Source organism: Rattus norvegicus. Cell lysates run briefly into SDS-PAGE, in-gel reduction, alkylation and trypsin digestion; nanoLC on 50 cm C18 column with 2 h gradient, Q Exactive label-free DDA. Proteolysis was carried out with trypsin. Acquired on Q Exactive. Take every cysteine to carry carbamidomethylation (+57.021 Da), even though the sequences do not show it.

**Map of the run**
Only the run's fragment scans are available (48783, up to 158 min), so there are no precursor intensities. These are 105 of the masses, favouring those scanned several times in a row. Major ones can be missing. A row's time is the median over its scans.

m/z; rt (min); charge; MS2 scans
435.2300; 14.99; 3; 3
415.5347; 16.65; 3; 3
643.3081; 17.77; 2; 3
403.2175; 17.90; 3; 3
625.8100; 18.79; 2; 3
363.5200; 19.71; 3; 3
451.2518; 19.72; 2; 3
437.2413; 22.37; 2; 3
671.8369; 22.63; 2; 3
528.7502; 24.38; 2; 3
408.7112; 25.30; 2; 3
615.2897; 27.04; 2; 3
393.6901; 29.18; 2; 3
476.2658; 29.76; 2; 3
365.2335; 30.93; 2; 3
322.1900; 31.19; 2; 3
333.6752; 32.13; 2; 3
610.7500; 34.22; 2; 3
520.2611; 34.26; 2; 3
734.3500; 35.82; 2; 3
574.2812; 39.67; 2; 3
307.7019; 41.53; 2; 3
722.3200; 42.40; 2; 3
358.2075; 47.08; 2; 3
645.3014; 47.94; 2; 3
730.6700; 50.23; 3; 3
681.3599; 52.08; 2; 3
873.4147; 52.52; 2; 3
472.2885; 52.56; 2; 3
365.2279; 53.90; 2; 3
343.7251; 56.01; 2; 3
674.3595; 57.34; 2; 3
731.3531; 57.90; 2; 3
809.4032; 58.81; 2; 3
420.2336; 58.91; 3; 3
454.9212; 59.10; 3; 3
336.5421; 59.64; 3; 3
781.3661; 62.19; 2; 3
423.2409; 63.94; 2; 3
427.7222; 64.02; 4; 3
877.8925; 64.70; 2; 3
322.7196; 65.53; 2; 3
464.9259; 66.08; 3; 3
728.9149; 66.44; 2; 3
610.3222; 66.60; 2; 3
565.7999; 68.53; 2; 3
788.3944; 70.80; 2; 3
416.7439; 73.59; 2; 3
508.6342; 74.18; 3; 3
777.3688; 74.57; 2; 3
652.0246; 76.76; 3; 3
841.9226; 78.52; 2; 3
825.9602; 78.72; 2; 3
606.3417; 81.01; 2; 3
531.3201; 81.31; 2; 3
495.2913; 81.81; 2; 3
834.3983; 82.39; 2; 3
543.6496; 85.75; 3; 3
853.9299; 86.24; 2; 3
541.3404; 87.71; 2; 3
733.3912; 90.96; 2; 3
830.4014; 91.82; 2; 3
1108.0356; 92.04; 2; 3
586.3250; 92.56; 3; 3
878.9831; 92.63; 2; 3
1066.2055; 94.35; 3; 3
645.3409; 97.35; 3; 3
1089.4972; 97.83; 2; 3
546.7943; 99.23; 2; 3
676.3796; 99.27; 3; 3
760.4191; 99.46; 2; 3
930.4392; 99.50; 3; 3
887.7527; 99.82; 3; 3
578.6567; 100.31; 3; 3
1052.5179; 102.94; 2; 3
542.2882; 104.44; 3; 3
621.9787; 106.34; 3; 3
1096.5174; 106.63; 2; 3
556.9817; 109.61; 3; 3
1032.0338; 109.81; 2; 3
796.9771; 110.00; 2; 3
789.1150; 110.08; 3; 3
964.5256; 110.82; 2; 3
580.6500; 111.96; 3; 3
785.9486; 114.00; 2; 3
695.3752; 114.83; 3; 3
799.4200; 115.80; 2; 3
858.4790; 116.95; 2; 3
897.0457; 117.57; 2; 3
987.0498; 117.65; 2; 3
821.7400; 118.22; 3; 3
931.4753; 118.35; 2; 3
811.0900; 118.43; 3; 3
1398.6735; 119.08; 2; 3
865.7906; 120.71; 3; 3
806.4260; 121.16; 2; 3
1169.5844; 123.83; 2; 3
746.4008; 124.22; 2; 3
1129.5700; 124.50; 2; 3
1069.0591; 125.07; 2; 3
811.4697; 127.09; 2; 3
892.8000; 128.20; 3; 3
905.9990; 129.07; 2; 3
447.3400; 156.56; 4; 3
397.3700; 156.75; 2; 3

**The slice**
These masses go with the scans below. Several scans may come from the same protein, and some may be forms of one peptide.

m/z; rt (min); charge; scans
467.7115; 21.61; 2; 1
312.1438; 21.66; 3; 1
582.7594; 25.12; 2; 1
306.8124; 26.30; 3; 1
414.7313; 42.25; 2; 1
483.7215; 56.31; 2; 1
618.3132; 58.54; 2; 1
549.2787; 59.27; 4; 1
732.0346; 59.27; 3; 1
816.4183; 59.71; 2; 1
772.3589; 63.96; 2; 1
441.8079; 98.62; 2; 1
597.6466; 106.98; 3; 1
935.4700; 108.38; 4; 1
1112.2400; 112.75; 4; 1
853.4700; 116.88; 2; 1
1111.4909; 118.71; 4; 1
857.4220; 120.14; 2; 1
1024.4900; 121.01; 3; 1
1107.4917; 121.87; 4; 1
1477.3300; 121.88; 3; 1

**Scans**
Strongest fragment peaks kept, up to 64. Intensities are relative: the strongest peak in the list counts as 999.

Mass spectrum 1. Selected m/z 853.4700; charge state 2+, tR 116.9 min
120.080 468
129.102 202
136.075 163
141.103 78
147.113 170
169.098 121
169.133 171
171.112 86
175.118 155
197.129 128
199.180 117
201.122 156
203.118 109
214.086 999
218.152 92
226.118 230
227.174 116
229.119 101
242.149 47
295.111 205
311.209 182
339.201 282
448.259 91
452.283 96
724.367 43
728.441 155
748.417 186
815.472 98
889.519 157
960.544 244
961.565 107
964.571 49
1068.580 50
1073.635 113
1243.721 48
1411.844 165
Top hit: FM(+15.99)PAGLIAGASLLMVAK (99%)
Source protein: Transmembrane protein 14C (Tmem14c, F7FLK4)
Peak labels:
120.080 468 imm(F)
129.102 202 y1-H2O
136.075 163 n/a
141.103 78 n/a
147.113 170 y1
169.098 121 n/a
169.133 171 n/a
171.112 86 n/a
175.118 155 n/a
197.129 128 n/a
199.180 117 n/a
201.122 156 y2-NH3
203.118 109 n/a
214.086 999 n/a
218.152 92 y2
226.118 230 internal PAG
227.174 116 n/a
229.119 101 n/a
242.149 47 internal AGL
295.111 205 b2
311.209 182 n/a
339.201 282 internal PAGL
448.259 91 y4
452.283 96 internal PAGLI
724.367 43 n/a
728.441 155 n/a
748.417 186 n/a
815.472 98 y8-NH3
889.519 157 y9
960.544 244 y10
961.565 107 n/a
964.571 49 n/a
1068.580 50 n/a
1073.635 113 y11
1243.721 48 y13
1411.844 165 y15

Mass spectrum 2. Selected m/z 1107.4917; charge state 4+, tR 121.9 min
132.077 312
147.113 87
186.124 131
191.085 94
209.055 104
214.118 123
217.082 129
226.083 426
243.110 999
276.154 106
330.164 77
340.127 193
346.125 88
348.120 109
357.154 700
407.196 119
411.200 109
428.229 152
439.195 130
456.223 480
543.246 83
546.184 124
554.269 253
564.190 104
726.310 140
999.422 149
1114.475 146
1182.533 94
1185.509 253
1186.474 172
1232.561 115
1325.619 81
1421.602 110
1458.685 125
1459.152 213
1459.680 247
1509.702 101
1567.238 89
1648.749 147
Top hit: NQNVSMESEIYDTPENIVHGSGTQLFDHVADCLGDFMEK (90%)
Source protein: Hexokinase-1 (Hk1, P05708)
Peak labels:
132.077 312 n/a
147.113 87 y1
186.124 131 internal NV-CO
191.085 94 n/a
209.055 104 n/a
214.118 123 internal NV
217.082 129 internal ES
226.083 426 b2-NH3
243.110 999 b2
276.154 106 y2
330.164 77 n/a
340.127 193 b3-NH3
346.125 88 internal ESE
348.120 109 n/a
357.154 700 b3
407.196 119 y3
411.200 109 y7-H2O++
428.229 152 a4
439.195 130 b4-NH3
456.223 480 b4
543.246 83 b5
546.184 124 n/a
554.269 253 y4
564.190 104 n/a
726.310 140 y6
999.422 149 y8
1114.475 146 y9
1182.533 94 y21++
1185.509 253 y10
1186.474 172 n/a
1232.561 115 n/a
1325.619 81 n/a
1421.602 110 y12
1458.685 125 y26++
1459.152 213 n/a
1459.680 247 n/a
1509.702 101 n/a
1567.238 89 n/a
1648.749 147 b30-NH3++

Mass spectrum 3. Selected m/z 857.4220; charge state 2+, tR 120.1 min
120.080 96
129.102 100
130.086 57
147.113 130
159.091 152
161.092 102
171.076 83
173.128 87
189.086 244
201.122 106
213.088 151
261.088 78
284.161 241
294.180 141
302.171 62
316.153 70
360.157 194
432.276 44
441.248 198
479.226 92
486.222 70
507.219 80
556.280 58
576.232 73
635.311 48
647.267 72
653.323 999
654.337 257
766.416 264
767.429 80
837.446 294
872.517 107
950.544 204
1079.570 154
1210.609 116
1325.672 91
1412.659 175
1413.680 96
Top hit: TSISDMELALPDFFK (99%)
Source protein: Cartilage associated protein (Crtap, A0A096MK61)
Peak labels:
120.080 96 imm(F)
129.102 100 y1-H2O
130.086 57 y1-NH3
147.113 130 y1
159.091 152 n/a
161.092 102 a2
171.076 83 b2-H2O
173.128 87 internal SI-CO
189.086 244 b2
201.122 106 internal SI
213.088 151 internal PD
261.088 78 internal ME
284.161 241 b3-H2O
294.180 141 y2
302.171 62 b3
316.153 70 n/a
360.157 194 internal PDF
432.276 44 n/a
441.248 198 y3
479.226 92 n/a
486.222 70 b5-H2O
507.219 80 internal PDFF
556.280 58 y4
576.232 73 n/a
635.311 48 y5-H2O
647.267 72 n/a
653.323 999 y5
654.337 257 n/a
766.416 264 y6
767.429 80 n/a
837.446 294 y7
872.517 107 n/a
950.544 204 y8
1079.570 154 y9
1210.609 116 y10
1325.672 91 n/a
1412.659 175 y12
1413.680 96 n/a

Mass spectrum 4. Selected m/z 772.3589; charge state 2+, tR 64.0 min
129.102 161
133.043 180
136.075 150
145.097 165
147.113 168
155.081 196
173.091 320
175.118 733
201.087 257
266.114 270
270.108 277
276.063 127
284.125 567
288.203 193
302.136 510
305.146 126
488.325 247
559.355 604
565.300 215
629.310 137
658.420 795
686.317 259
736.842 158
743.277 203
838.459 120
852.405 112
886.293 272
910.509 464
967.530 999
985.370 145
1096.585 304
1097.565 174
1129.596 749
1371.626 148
Top hit: ATDCEGHDVASLLR (99%)
Source protein: Hexokinase-1 (Hk1, P05708)
Peak labels:
129.102 161 n/a
133.043 180 imm(C(cam))
136.075 150 n/a
145.097 165 a2
147.113 168 n/a
155.081 196 b2-H2O
173.091 320 b2
175.118 733 y1
201.087 257 n/a
266.114 270 n/a
270.108 277 b3-H2O
276.063 127 internal DC
284.125 567 n/a
288.203 193 y2
302.136 510 n/a
305.146 126 n/a
488.325 247 y4
559.355 604 y5
565.300 215 n/a
629.310 137 n/a
658.420 795 y6
686.317 259 y12++
736.842 158 y13++
743.277 203 n/a
838.459 120 n/a
852.405 112 n/a
886.293 272 b8
910.509 464 y8
967.530 999 y9
985.370 145 b9
1096.585 304 y10
1097.565 174 n/a
1129.596 749 n/a
1371.626 148 y12

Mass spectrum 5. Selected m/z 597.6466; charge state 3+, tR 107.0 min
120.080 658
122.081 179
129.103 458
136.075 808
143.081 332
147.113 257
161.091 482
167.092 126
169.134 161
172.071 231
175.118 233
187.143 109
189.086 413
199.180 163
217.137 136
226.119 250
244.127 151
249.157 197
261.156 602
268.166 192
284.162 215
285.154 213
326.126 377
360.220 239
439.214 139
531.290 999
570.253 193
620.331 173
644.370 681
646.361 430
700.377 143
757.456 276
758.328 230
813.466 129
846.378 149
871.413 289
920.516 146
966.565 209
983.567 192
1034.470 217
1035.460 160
Top hit: STLMGHMLYLLGNVNK (99%)
Source protein: HBS1-like protein (Hbs1l, Q6AXM7)
Peak labels:
120.080 658 n/a
122.081 179 n/a
129.103 458 y1-H2O
136.075 808 imm(Y)
143.081 332 n/a
147.113 257 y1
161.091 482 a2
167.092 126 n/a
169.134 161 n/a
172.071 231 internal GN
175.118 233 n/a
187.143 109 n/a
189.086 413 b2
199.180 163 n/a
217.137 136 n/a
226.119 250 n/a
244.127 151 y2-NH3
249.157 197 n/a
261.156 602 y2
268.166 192 n/a
284.162 215 b3-H2O
285.154 213 internal LGN
326.126 377 internal MGH
360.220 239 y3
439.214 139 n/a
531.290 999 y5
570.253 193 n/a
620.331 173 n/a
644.370 681 y6
646.361 430 n/a
700.377 143 n/a
757.456 276 y7
758.328 230 b7
813.466 129 n/a
846.378 149 n/a
871.413 289 b8
920.516 146 y8
966.565 209 n/a
983.567 192 n/a
1034.470 217 b9
1035.460 160 n/a

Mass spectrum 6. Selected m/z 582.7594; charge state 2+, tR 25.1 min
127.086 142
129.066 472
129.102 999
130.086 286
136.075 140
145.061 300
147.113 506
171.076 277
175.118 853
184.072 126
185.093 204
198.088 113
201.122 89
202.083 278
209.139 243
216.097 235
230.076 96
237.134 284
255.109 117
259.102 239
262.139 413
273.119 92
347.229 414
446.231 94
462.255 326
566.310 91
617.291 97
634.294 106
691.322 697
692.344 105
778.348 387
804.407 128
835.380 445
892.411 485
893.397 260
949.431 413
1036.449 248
Top hit: GASGGGSGGDSLDK (99%)
Source protein: 4'-phosphopantetheine phosphatase (Pank4, G3V7T3)
Peak labels:
127.086 142 n/a
129.066 472 b2
129.102 999 y1-H2O
130.086 286 y1-NH3
136.075 140 n/a
145.061 300 internal SG
147.113 506 y1
171.076 277 n/a
175.118 853 n/a
184.072 126 internal SGG-H2O
185.093 204 n/a
198.088 113 b3-H2O
201.122 89 internal SL
202.083 278 internal SGG
209.139 243 n/a
216.097 235 b3
230.076 96 internal GGD
237.134 284 n/a
255.109 117 b4-H2O
259.102 239 internal SGGG
262.139 413 y2
273.119 92 b4
347.229 414 n/a
446.231 94 n/a
462.255 326 y4
566.310 91 n/a
617.291 97 n/a
634.294 106 y6
691.322 697 y7
692.344 105 n/a
778.348 387 y8
804.407 128 n/a
835.380 445 y9
892.411 485 y10
893.397 260 n/a
949.431 413 y11
1036.449 248 y12

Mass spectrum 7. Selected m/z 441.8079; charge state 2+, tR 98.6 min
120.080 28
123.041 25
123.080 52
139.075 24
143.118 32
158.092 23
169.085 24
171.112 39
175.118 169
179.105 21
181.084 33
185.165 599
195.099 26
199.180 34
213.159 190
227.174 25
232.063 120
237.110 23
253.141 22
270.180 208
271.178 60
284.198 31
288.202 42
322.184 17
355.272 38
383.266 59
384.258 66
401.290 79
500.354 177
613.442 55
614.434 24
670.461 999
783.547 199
Top hit: VLGLVLLR (99%)
Source protein: Small nuclear ribonucleoprotein-associated protein B (Snrpb, P17136) (or a close relative)
Peak labels:
120.080 28 n/a
123.041 25 n/a
123.080 52 n/a
139.075 24 n/a
143.118 32 internal LG-CO
158.092 23 y1-NH3
169.085 24 n/a
171.112 39 internal LG
175.118 169 y1
179.105 21 n/a
181.084 33 n/a
185.165 599 a2
195.099 26 n/a
199.180 34 internal LL-CO
213.159 190 b2
227.174 25 internal LL
232.063 120 n/a
237.110 23 n/a
253.141 22 n/a
270.180 208 b3
271.178 60 y2-NH3
284.198 31 internal LGL
288.202 42 y2
322.184 17 n/a
355.272 38 a4
383.266 59 b4
384.258 66 y3-NH3
401.290 79 y3
500.354 177 y4
613.442 55 y5
614.434 24 n/a
670.461 999 y6
783.547 199 y7

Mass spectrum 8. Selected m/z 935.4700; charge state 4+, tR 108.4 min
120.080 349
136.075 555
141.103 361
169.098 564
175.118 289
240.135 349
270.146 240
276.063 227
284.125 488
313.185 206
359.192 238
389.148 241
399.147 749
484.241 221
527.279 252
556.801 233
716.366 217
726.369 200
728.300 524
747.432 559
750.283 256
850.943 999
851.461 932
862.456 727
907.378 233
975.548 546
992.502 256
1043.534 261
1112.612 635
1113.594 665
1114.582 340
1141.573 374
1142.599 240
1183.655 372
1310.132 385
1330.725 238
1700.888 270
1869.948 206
Top hit: GVGGPSQQVM(+15.99)TPQGRGTVAAAAAAATASIAGAPTQYPPGR selected as M+2 (25%); GVGGPSQQ(+0.98)VM(+15.99)TPQGRGTVAAAAAAATASIAGAPTQYPPGR selected as M+1 (10%); GVGGPSQ(+0.98)QVM(+15.99)TPQGRGTVAAAAAAATASIAGAPTQYPPGR selected as M+1 (10%); GVGGPSQQVM(+15.99)TPQ(+0.98)GRGTVAAAAAAATASIAGAPTQYPPGR selected as M+1 (10%)
Either deamidation, or the instrument picked a heavier isotope.
Source protein: Small nuclear ribonucleoprotein-associated protein B (Snrpb, P17136), if the peptide is right
Peak labels (top candidate):
120.080 349 n/a
136.075 555 imm(Y)
141.103 361 n/a
169.098 564 n/a
175.118 289 y1
240.135 349 n/a
270.146 240 n/a
276.063 227 n/a
284.125 488 n/a
313.185 206 n/a
359.192 238 y6++
389.148 241 n/a
399.147 749 n/a
484.241 221 n/a
527.279 252 n/a
556.801 233 n/a
716.366 217 n/a
726.369 200 n/a
728.300 524 n/a
747.432 559 n/a
750.283 256 n/a
850.943 999 n/a
851.461 932 n/a
862.456 727 n/a
907.378 233 n/a
975.548 546 n/a
992.502 256 y22++
1043.534 261 y10
1112.612 635 n/a
1113.594 665 n/a
1114.582 340 y11
1141.573 374 n/a
1142.599 240 n/a
1183.655 372 n/a
1310.132 385 n/a
1330.725 238 n/a
1700.888 270 n/a
1869.948 206 n/a

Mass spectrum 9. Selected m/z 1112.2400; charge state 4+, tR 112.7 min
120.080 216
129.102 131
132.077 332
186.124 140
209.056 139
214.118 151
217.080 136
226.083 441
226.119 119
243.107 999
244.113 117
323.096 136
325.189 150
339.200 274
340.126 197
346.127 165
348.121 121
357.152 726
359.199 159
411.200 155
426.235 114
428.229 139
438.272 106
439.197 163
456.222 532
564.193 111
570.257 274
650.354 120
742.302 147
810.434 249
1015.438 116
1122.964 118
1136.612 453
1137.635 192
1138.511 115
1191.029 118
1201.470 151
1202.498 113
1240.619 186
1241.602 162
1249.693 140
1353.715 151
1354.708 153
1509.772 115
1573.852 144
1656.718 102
Top hit: NQNVSMESEIYDTPEN(+0.98)IVHGSGTQLFDHVADCLGDFM(+15.99)EK selected as M+2 (30%); NQNVSMESEIYDTPENIVHGSGTQLFDHVADCLGDFM(+15.99)EK selected as M+3 (20%); NQNVSMESEIYDTPENIVHGSGTQ(+0.98)LFDHVADCLGDFM(+15.99)EK selected as M+2 (5%)
Either deamidation, or the instrument picked a heavier isotope.
Source protein: Hexokinase-1 (Hk1, P05708), if the peptide is right
Peak labels (top candidate):
120.080 216 imm(F)
129.102 131 y1-H2O
132.077 332 n/a
186.124 140 internal NV-CO
209.056 139 n/a
214.118 151 internal NV
217.080 136 internal ES
226.083 441 b2-NH3
226.119 119 n/a
243.107 999 b2
244.113 117 n/a
323.096 136 n/a
325.189 150 n/a
339.200 274 n/a
340.126 197 b3-NH3
346.127 165 n/a
348.121 121 internal SME
357.152 726 b3
359.199 159 n/a
411.200 155 n/a
426.235 114 n/a
428.229 139 n/a
438.272 106 n/a
439.197 163 b4-NH3
456.222 532 b4
564.193 111 n/a
570.257 274 y4
650.354 120 n/a
742.302 147 y6
810.434 249 n/a
1015.438 116 y8
1122.964 118 n/a
1136.612 453 n/a
1137.635 192 n/a
1138.511 115 n/a
1191.029 118 n/a
1201.470 151 y10
1202.498 113 n/a
1240.619 186 n/a
1241.602 162 n/a
1249.693 140 n/a
1353.715 151 n/a
1354.708 153 n/a
1509.772 115 n/a
1573.852 144 n/a
1656.718 102 y29++

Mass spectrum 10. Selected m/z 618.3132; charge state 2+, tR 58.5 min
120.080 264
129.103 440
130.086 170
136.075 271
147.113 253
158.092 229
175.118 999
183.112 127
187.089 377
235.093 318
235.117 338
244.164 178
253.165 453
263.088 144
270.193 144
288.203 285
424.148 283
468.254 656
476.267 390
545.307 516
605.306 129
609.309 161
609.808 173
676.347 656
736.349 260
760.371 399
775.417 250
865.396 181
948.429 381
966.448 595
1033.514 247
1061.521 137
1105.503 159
Top hit: LRTEMEMGLR (99%)
Source protein: Hexokinase-1 (Hk1, P05708)
Peak labels:
120.080 264 n/a
129.103 440 n/a
130.086 170 n/a
136.075 271 n/a
147.113 253 n/a
158.092 229 y1-NH3
175.118 999 y1
183.112 127 n/a
187.089 377 n/a
235.093 318 n/a
235.117 338 n/a
244.164 178 n/a
253.165 453 b2-NH3
263.088 144 n/a
270.193 144 b2
288.203 285 y2
424.148 283 n/a
468.254 656 n/a
476.267 390 y4
545.307 516 n/a
605.306 129 y5
609.309 161 parent-H2O++
609.808 173 parent-NH3++
676.347 656 n/a
736.349 260 y6
760.371 399 b6
775.417 250 n/a
865.396 181 y7
948.429 381 b8
966.448 595 y8
1033.514 247 a9
1061.521 137 b9
1105.503 159 y9-NH3

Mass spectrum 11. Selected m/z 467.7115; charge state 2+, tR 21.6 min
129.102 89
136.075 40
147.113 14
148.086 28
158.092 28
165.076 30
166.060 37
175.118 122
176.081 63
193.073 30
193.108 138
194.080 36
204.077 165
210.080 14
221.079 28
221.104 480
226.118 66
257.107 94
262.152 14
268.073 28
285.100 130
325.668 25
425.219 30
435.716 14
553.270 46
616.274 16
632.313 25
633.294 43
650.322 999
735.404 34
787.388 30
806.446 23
Top hit: M(+15.99)HPQYSR (99%)
Source protein: Hexokinase-1 (Hk1, P05708)
Peak labels:
129.102 89 n/a
136.075 40 imm(Y)
147.113 14 n/a
148.086 28 n/a
158.092 28 y1-NH3
165.076 30 n/a
166.060 37 n/a
175.118 122 y1
176.081 63 n/a
193.073 30 n/a
193.108 138 n/a
194.080 36 n/a
204.077 165 n/a
210.080 14 n/a
221.079 28 n/a
221.104 480 b2-CH4SO
226.118 66 internal PQ
257.107 94 a2
262.152 14 y2
268.073 28 n/a
285.100 130 b2
325.668 25 y5++
425.219 30 y3
435.716 14 parent-CH4SO++
553.270 46 y4
616.274 16 n/a
632.313 25 y5-H2O
633.294 43 y5-NH3
650.322 999 y5
735.404 34 n/a
787.388 30 y6
806.446 23 n/a

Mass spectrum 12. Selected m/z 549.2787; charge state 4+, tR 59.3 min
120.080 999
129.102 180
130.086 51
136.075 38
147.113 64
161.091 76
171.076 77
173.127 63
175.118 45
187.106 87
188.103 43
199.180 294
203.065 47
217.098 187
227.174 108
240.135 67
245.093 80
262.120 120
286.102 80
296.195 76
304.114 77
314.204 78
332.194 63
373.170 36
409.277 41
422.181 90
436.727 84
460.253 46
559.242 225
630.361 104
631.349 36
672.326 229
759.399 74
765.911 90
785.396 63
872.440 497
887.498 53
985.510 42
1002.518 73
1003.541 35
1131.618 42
Top hit: FNTSDVSAIEKDKEGIQNAK (90%)
Source protein: Hexokinase-1 (Hk1, P05708)
Peak labels:
120.080 999 imm(F)
129.102 180 y1-H2O
130.086 51 y1-NH3
136.075 38 n/a
147.113 64 y1
161.091 76 n/a
171.076 77 n/a
173.127 63 n/a
175.118 45 n/a
187.106 87 n/a
188.103 43 n/a
199.180 294 n/a
203.065 47 n/a
217.098 187 n/a
227.174 108 n/a
240.135 67 n/a
245.093 80 b2-NH3
262.120 120 b2
286.102 80 internal TSD-H2O
296.195 76 n/a
304.114 77 internal TSD
314.204 78 n/a
332.194 63 y3
373.170 36 internal EKD
409.277 41 n/a
422.181 90 n/a
436.727 84 n/a
460.253 46 y4
559.242 225 n/a
630.361 104 y6
631.349 36 n/a
672.326 229 n/a
759.399 74 y7
765.911 90 y14++
785.396 63 n/a
872.440 497 n/a
887.498 53 y8
985.510 42 y9-NH3
1002.518 73 y9
1003.541 35 n/a
1131.618 42 n/a
Probably co-isolated: LISIIHSCR [z=2] - 175.118 y1 | 227.174 b2 | 422.181 y3 | 559.242 y4 | 672.326 y5 | 872.440 y7

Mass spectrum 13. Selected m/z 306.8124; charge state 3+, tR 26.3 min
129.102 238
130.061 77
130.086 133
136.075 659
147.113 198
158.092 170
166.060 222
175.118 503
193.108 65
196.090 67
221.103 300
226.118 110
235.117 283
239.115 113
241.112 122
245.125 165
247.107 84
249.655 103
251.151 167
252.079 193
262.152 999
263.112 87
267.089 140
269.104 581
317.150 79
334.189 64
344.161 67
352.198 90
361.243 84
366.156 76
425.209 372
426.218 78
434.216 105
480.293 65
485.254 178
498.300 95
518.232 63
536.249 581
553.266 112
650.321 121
Against scan 11, this peptide measures about 15.99 Da lighter. Recurring here: scan 11's y1, y2, y3, y4 and y5. Moved by the same mass: that scan's b2 to 269.104.
Top hit: MHPQYSR (99%)
Source protein: Hexokinase-1 (Hk1, P05708)
Peak labels:
129.102 238 n/a
130.061 77 n/a
130.086 133 n/a
136.075 659 imm(Y)
147.113 198 n/a
158.092 170 y1-NH3
166.060 222 n/a
175.118 503 y1
193.108 65 n/a
196.090 67 n/a
221.103 300 n/a
226.118 110 internal PQ
235.117 283 internal HP
239.115 113 n/a
241.112 122 a2
245.125 165 y2-NH3
247.107 84 n/a
249.655 103 n/a
251.151 167 n/a
252.079 193 n/a
262.152 999 y2
263.112 87 n/a
267.089 140 n/a
269.104 581 b2
317.150 79 y5-NH3++
334.189 64 n/a
344.161 67 n/a
352.198 90 n/a
361.243 84 n/a
366.156 76 b3
425.209 372 y3
426.218 78 n/a
434.216 105 n/a
480.293 65 n/a
485.254 178 n/a
498.300 95 n/a
518.232 63 n/a
536.249 581 y4-NH3
553.266 112 y4
650.321 121 y5

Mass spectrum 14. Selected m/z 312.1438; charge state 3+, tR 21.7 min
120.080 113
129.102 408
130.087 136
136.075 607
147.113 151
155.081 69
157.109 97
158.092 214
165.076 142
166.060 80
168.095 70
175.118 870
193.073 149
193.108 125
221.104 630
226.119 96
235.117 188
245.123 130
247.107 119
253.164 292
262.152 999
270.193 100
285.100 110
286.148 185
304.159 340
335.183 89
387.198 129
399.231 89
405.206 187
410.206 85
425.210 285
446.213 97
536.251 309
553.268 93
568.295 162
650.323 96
Same neutral mass as scan 11, at another charge and at about the same time. Shared peaks include that scan's b2, y1, y2, y3, y4 and y5.
Top hit: M(+15.99)HPQYSR (99%)
Source protein: Hexokinase-1 (Hk1, P05708)
Peak labels:
120.080 113 n/a
129.102 408 n/a
130.087 136 n/a
136.075 607 imm(Y)
147.113 151 n/a
155.081 69 n/a
157.109 97 y1-H2O
158.092 214 y1-NH3
165.076 142 n/a
166.060 80 n/a
168.095 70 n/a
175.118 870 y1
193.073 149 n/a
193.108 125 n/a
221.104 630 b2-CH4SO
226.119 96 internal PQ
235.117 188 internal HP
245.123 130 y2-NH3
247.107 119 n/a
253.164 292 n/a
262.152 999 y2
270.193 100 n/a
285.100 110 b2
286.148 185 n/a
304.159 340 n/a
335.183 89 n/a
387.198 129 n/a
399.231 89 n/a
405.206 187 n/a
410.206 85 n/a
425.210 285 y3
446.213 97 b4-CH4SO
536.251 309 y4-NH3
553.268 93 y4
568.295 162 n/a
650.323 96 y5

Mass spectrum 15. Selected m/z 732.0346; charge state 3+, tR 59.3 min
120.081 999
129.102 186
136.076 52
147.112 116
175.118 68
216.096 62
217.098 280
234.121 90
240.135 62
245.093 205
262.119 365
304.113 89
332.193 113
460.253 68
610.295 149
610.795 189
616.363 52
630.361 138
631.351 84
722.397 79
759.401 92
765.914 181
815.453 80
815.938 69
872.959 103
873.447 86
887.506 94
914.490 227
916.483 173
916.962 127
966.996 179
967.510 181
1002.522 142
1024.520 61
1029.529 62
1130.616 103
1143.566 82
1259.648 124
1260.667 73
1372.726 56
The same neutral mass as scan 12, in a different charge state and at about the same time. The peaks in common include scan 12's y1, y3, y4, y6, y7, y8, y9 and y14++.
Top hit: FNTSDVSAIEKDKEGIQNAK (99%)
Source protein: Hexokinase-1 (Hk1, P05708)
Peak labels:
120.081 999 imm(F)
129.102 186 y1-H2O
136.076 52 n/a
147.112 116 y1
175.118 68 n/a
216.096 62 internal NT
217.098 280 n/a
234.121 90 a2
240.135 62 n/a
245.093 205 b2-NH3
262.119 365 b2
304.113 89 internal TSD
332.193 113 y3
460.253 68 y4
610.295 149 n/a
610.795 189 n/a
616.363 52 n/a
630.361 138 y6
631.351 84 n/a
722.397 79 y13++
759.401 92 y7
765.914 181 y14++
815.453 80 y15++
815.938 69 n/a
872.959 103 y16++
873.447 86 n/a
887.506 94 y8
914.490 227 n/a
916.483 173 y17++
916.962 127 n/a
966.996 179 y18++
967.510 181 n/a
1002.522 142 y9
1024.520 61 b19++
1029.529 62 n/a
1130.616 103 y10
1143.566 82 n/a
1259.648 124 y11
1260.667 73 n/a
1372.726 56 y12

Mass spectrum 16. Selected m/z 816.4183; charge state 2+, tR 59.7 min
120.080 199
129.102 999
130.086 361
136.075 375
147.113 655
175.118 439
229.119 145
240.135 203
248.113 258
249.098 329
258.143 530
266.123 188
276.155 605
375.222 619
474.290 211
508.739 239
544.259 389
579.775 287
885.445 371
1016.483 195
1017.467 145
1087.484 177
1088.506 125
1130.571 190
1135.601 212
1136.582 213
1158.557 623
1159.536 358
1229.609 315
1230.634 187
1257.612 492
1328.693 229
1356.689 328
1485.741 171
Top hit: RAAQLCGAGMAAVVEK (90%)
Source protein: Hexokinase-1 (Hk1, P05708)
Peak labels:
120.080 199 n/a
129.102 999 y1-H2O
130.086 361 y1-NH3
136.075 375 n/a
147.113 655 y1
175.118 439 n/a
229.119 145 internal VE
240.135 203 n/a
248.113 258 n/a
249.098 329 n/a
258.143 530 y2-H2O
266.123 188 n/a
276.155 605 y2
375.222 619 y3
474.290 211 y4
508.739 239 b10++
544.259 389 b11++
579.775 287 b12++
885.445 371 b9
1016.483 195 b10
1017.467 145 n/a
1087.484 177 n/a
1088.506 125 n/a
1130.571 190 n/a
1135.601 212 n/a
1136.582 213 n/a
1158.557 623 b12
1159.536 358 n/a
1229.609 315 n/a
1230.634 187 n/a
1257.612 492 b13
1328.693 229 a14
1356.689 328 b14
1485.741 171 b15

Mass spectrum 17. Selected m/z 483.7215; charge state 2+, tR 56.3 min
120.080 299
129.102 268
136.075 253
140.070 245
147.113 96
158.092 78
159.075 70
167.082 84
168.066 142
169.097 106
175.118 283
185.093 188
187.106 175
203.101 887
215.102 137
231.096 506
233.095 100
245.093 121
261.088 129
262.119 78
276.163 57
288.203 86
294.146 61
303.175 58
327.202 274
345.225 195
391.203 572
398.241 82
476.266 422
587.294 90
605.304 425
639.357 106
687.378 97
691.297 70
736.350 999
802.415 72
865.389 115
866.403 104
Against scan 10, the neutral mass is about 269.18 Da lighter. The peaks in common include scan 10's y1, y2, y4, y5, y6 and y7.
Top hit: TEMEMGLR (99%)
Source protein: Hexokinase-1 (Hk1, P05708)
Peak labels:
120.080 299 n/a
129.102 268 n/a
136.075 253 n/a
140.070 245 n/a
147.113 96 n/a
158.092 78 y1-NH3
159.075 70 n/a
167.082 84 n/a
168.066 142 n/a
169.097 106 n/a
175.118 283 y1
185.093 188 n/a
187.106 175 n/a
203.101 887 a2
215.102 137 n/a
231.096 506 b2
233.095 100 internal EM-CO
245.093 121 n/a
261.088 129 internal EM
262.119 78 n/a
276.163 57 n/a
288.203 86 y2
294.146 61 y5-H2O++
303.175 58 n/a
327.202 274 n/a
345.225 195 y3
391.203 572 n/a
398.241 82 n/a
476.266 422 y4
587.294 90 y5-H2O
605.304 425 y5
639.357 106 n/a
687.378 97 n/a
691.297 70 n/a
736.350 999 y6
802.415 72 n/a
865.389 115 y7
866.403 104 n/a

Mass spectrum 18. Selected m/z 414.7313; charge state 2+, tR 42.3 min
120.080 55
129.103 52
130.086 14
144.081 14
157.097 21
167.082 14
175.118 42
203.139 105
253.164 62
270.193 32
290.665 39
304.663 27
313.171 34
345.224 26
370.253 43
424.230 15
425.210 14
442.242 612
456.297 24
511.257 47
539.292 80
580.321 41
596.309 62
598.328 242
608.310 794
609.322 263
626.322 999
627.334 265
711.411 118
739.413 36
Top hit: LRGDPSIA (99%)
Source protein: Hexokinase-1 (Hk1, P05708)
Peak labels:
120.080 55 n/a
129.103 52 n/a
130.086 14 n/a
144.081 14 n/a
157.097 21 n/a
167.082 14 n/a
175.118 42 n/a
203.139 105 y2
253.164 62 b2-NH3
270.193 32 b2
290.665 39 n/a
304.663 27 b6-H2O++
313.171 34 n/a
345.224 26 n/a
370.253 43 n/a
424.230 15 b4-H2O
425.210 14 b4-NH3
442.242 612 b4
456.297 24 n/a
511.257 47 n/a
539.292 80 b5
580.321 41 n/a
596.309 62 n/a
598.328 242 a6
608.310 794 b6-H2O
609.322 263 n/a
626.322 999 b6
627.334 265 n/a
711.411 118 a7
739.413 36 b7

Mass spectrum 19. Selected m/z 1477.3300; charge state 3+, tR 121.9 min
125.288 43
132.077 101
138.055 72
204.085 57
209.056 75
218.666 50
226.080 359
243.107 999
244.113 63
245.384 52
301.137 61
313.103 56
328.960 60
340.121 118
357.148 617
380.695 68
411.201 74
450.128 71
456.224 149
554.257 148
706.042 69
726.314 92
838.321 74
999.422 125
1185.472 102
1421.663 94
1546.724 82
Top hit: NQNVSMESEIYDTPENIVHGSGTQLFDHVADCLGDFMEK selected as M+3 (55%)
Source protein: Hexokinase-1 (Hk1, P05708), if the peptide is right
Peak labels:
125.288 43 n/a
132.077 101 n/a
138.055 72 n/a
204.085 57 n/a
209.056 75 n/a
218.666 50 n/a
226.080 359 b2-NH3
243.107 999 b2
244.113 63 n/a
245.384 52 n/a
301.137 61 n/a
313.103 56 n/a
328.960 60 n/a
340.121 118 b3-NH3
357.148 617 b3
380.695 68 n/a
411.201 74 y7-H2O++
450.128 71 n/a
456.224 149 b4
554.257 148 y4
706.042 69 n/a
726.314 92 y6
838.321 74 n/a
999.422 125 y8
1185.472 102 y10
1421.663 94 n/a
1546.724 82 n/a

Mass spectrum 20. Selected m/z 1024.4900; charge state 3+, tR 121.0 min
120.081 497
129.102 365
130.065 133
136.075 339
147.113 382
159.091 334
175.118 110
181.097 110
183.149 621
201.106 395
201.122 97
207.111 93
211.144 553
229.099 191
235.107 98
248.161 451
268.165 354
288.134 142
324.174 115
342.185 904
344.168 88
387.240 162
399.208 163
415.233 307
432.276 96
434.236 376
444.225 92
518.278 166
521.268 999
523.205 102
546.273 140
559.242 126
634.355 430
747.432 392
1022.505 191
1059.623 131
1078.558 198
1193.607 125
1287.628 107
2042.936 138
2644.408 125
Top hit: MPLGFTFSFPCHQTNLDCGILISWTK selected as M+1 (80%); MPLGFTFSFPCHQTN(+0.98)LDCGILISWTK (10%)
Either deamidation, or the instrument picked a heavier isotope.
Source protein: Hexokinase-1 (Hk1, P05708)
Peak labels (top candidate):
120.081 497 imm(F)
129.102 365 y1-H2O
130.065 133 n/a
136.075 339 n/a
147.113 382 y1
159.091 334 imm(W)
175.118 110 n/a
181.097 110 n/a
183.149 621 internal PL-CO
201.106 395 a2
201.122 97 internal IS
207.111 93 internal FS-CO
211.144 553 internal PL
229.099 191 b2
235.107 98 internal FS
248.161 451 y2
268.165 354 internal PLG
288.134 142 internal WT
324.174 115 b3-H2O
342.185 904 b3
344.168 88 n/a
387.240 162 n/a
399.208 163 b4
415.233 307 internal PLGF
432.276 96 n/a
434.236 376 y3
444.225 92 internal CGIL
518.278 166 a5
521.268 999 y4
523.205 102 internal PCHQ
546.273 140 b5
559.242 126 n/a
634.355 430 y5
747.432 392 y6
1022.505 191 n/a
1059.623 131 n/a
1078.558 198 n/a
1193.607 125 n/a
1287.628 107 n/a
2042.936 138 n/a
2644.408 125 n/a

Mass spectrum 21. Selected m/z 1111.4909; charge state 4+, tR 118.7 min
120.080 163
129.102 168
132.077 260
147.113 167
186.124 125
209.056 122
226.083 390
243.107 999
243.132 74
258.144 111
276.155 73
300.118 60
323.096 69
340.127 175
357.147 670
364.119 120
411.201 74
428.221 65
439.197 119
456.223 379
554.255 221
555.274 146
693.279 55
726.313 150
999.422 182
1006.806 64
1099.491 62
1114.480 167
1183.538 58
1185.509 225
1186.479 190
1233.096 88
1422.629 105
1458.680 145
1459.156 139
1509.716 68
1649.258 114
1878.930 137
Relative to scan 2, the neutral mass is about 16.00 Da heavier. Shared peaks include scan 2's b4, y1, y2, y4, y6, y8, y10 and y26++.
Top hit: NQNVSM(+15.99)ESEIYDTPENIVHGSGTQLFDHVADCLGDFMEK (90%)
Source protein: Hexokinase-1 (Hk1, P05708)
Peak labels:
120.080 163 imm(F)
129.102 168 y1-H2O
132.077 260 n/a
147.113 167 y1
186.124 125 n/a
209.056 122 n/a
226.083 390 b2-NH3
243.107 999 b2
243.132 74 internal EI
258.144 111 y2-H2O
276.155 73 y2
300.118 60 n/a
323.096 69 n/a
340.127 175 b3-NH3
357.147 670 b3
364.119 120 internal SM(+15.99)E
411.201 74 y7-H2O++
428.221 65 n/a
439.197 119 b4-NH3
456.223 379 b4
554.255 221 y4
555.274 146 n/a
693.279 55 n/a
726.313 150 y6
999.422 182 y8
1006.806 64 n/a
1099.491 62 n/a
1114.480 167 n/a
1183.538 58 n/a
1185.509 225 y10
1186.479 190 n/a
1233.096 88 n/a
1422.629 105 n/a
1458.680 145 y26++
1459.156 139 n/a
1509.716 68 n/a
1649.258 114 n/a
1878.930 137 n/a

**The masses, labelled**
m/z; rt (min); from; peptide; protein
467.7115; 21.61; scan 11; M(+15.99)HPQYSR; Hk1
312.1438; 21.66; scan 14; M(+15.99)HPQYSR; Hk1
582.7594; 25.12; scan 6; GASGGGSGGDSLDK; Pank4
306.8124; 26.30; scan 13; MHPQYSR; Hk1
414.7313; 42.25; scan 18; LRGDPSIA; Hk1
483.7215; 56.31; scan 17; TEMEMGLR; Hk1
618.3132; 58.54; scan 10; LRTEMEMGLR; Hk1
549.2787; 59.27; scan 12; FNTSDVSAIEKDKEGIQNAK; Hk1
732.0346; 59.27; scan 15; FNTSDVSAIEKDKEGIQNAK; Hk1
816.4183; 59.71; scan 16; RAAQLCGAGMAAVVEK; Hk1
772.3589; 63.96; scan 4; ATDCEGHDVASLLR; Hk1
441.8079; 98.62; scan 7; VLGLVLLR; Snrpb (or a close relative)
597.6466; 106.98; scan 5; STLMGHMLYLLGNVNK; Hbs1l
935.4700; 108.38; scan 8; GVGGPSQQVM(+15.99)TPQGRGTVAAAAAAATASIAGAPTQYPPGR selected as M+2 (only a guess); Snrpb, if the peptide is right
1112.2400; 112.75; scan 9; NQNVSMESEIYDTPEN(+0.98)IVHGSGTQLFDHVADCLGDFM(+15.99)EK selected as M+2 (only a guess); Hk1, if the peptide is right
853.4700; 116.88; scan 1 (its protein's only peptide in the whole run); FM(+15.99)PAGLIAGASLLMVAK; Tmem14c (rests on one peptide)
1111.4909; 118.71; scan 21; NQNVSM(+15.99)ESEIYDTPENIVHGSGTQLFDHVADCLGDFMEK; Hk1
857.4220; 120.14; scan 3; TSISDMELALPDFFK; Crtap
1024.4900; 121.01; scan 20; MPLGFTFSFPCHQTNLDCGILISWTK selected as M+1 (uncertain); Hk1
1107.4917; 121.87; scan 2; NQNVSMESEIYDTPENIVHGSGTQLFDHVADCLGDFMEK; Hk1
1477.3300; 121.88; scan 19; NQNVSMESEIYDTPENIVHGSGTQLFDHVADCLGDFMEK selected as M+3 (uncertain); Hk1, if the peptide is right

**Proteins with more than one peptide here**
- Scans 2, 4, 10, 11, 12, 13, 14, 15, 16, 17, 18, 20 and 21: 9 peptides of Hexokinase-1 (Hk1, P05708). These scans cover residues 102-140, 334-353, 419-425, 491-500, 596-621, 625-638, 829-844 and 911-918 of its 918 residues. Scans 9 and 19 may belong here too.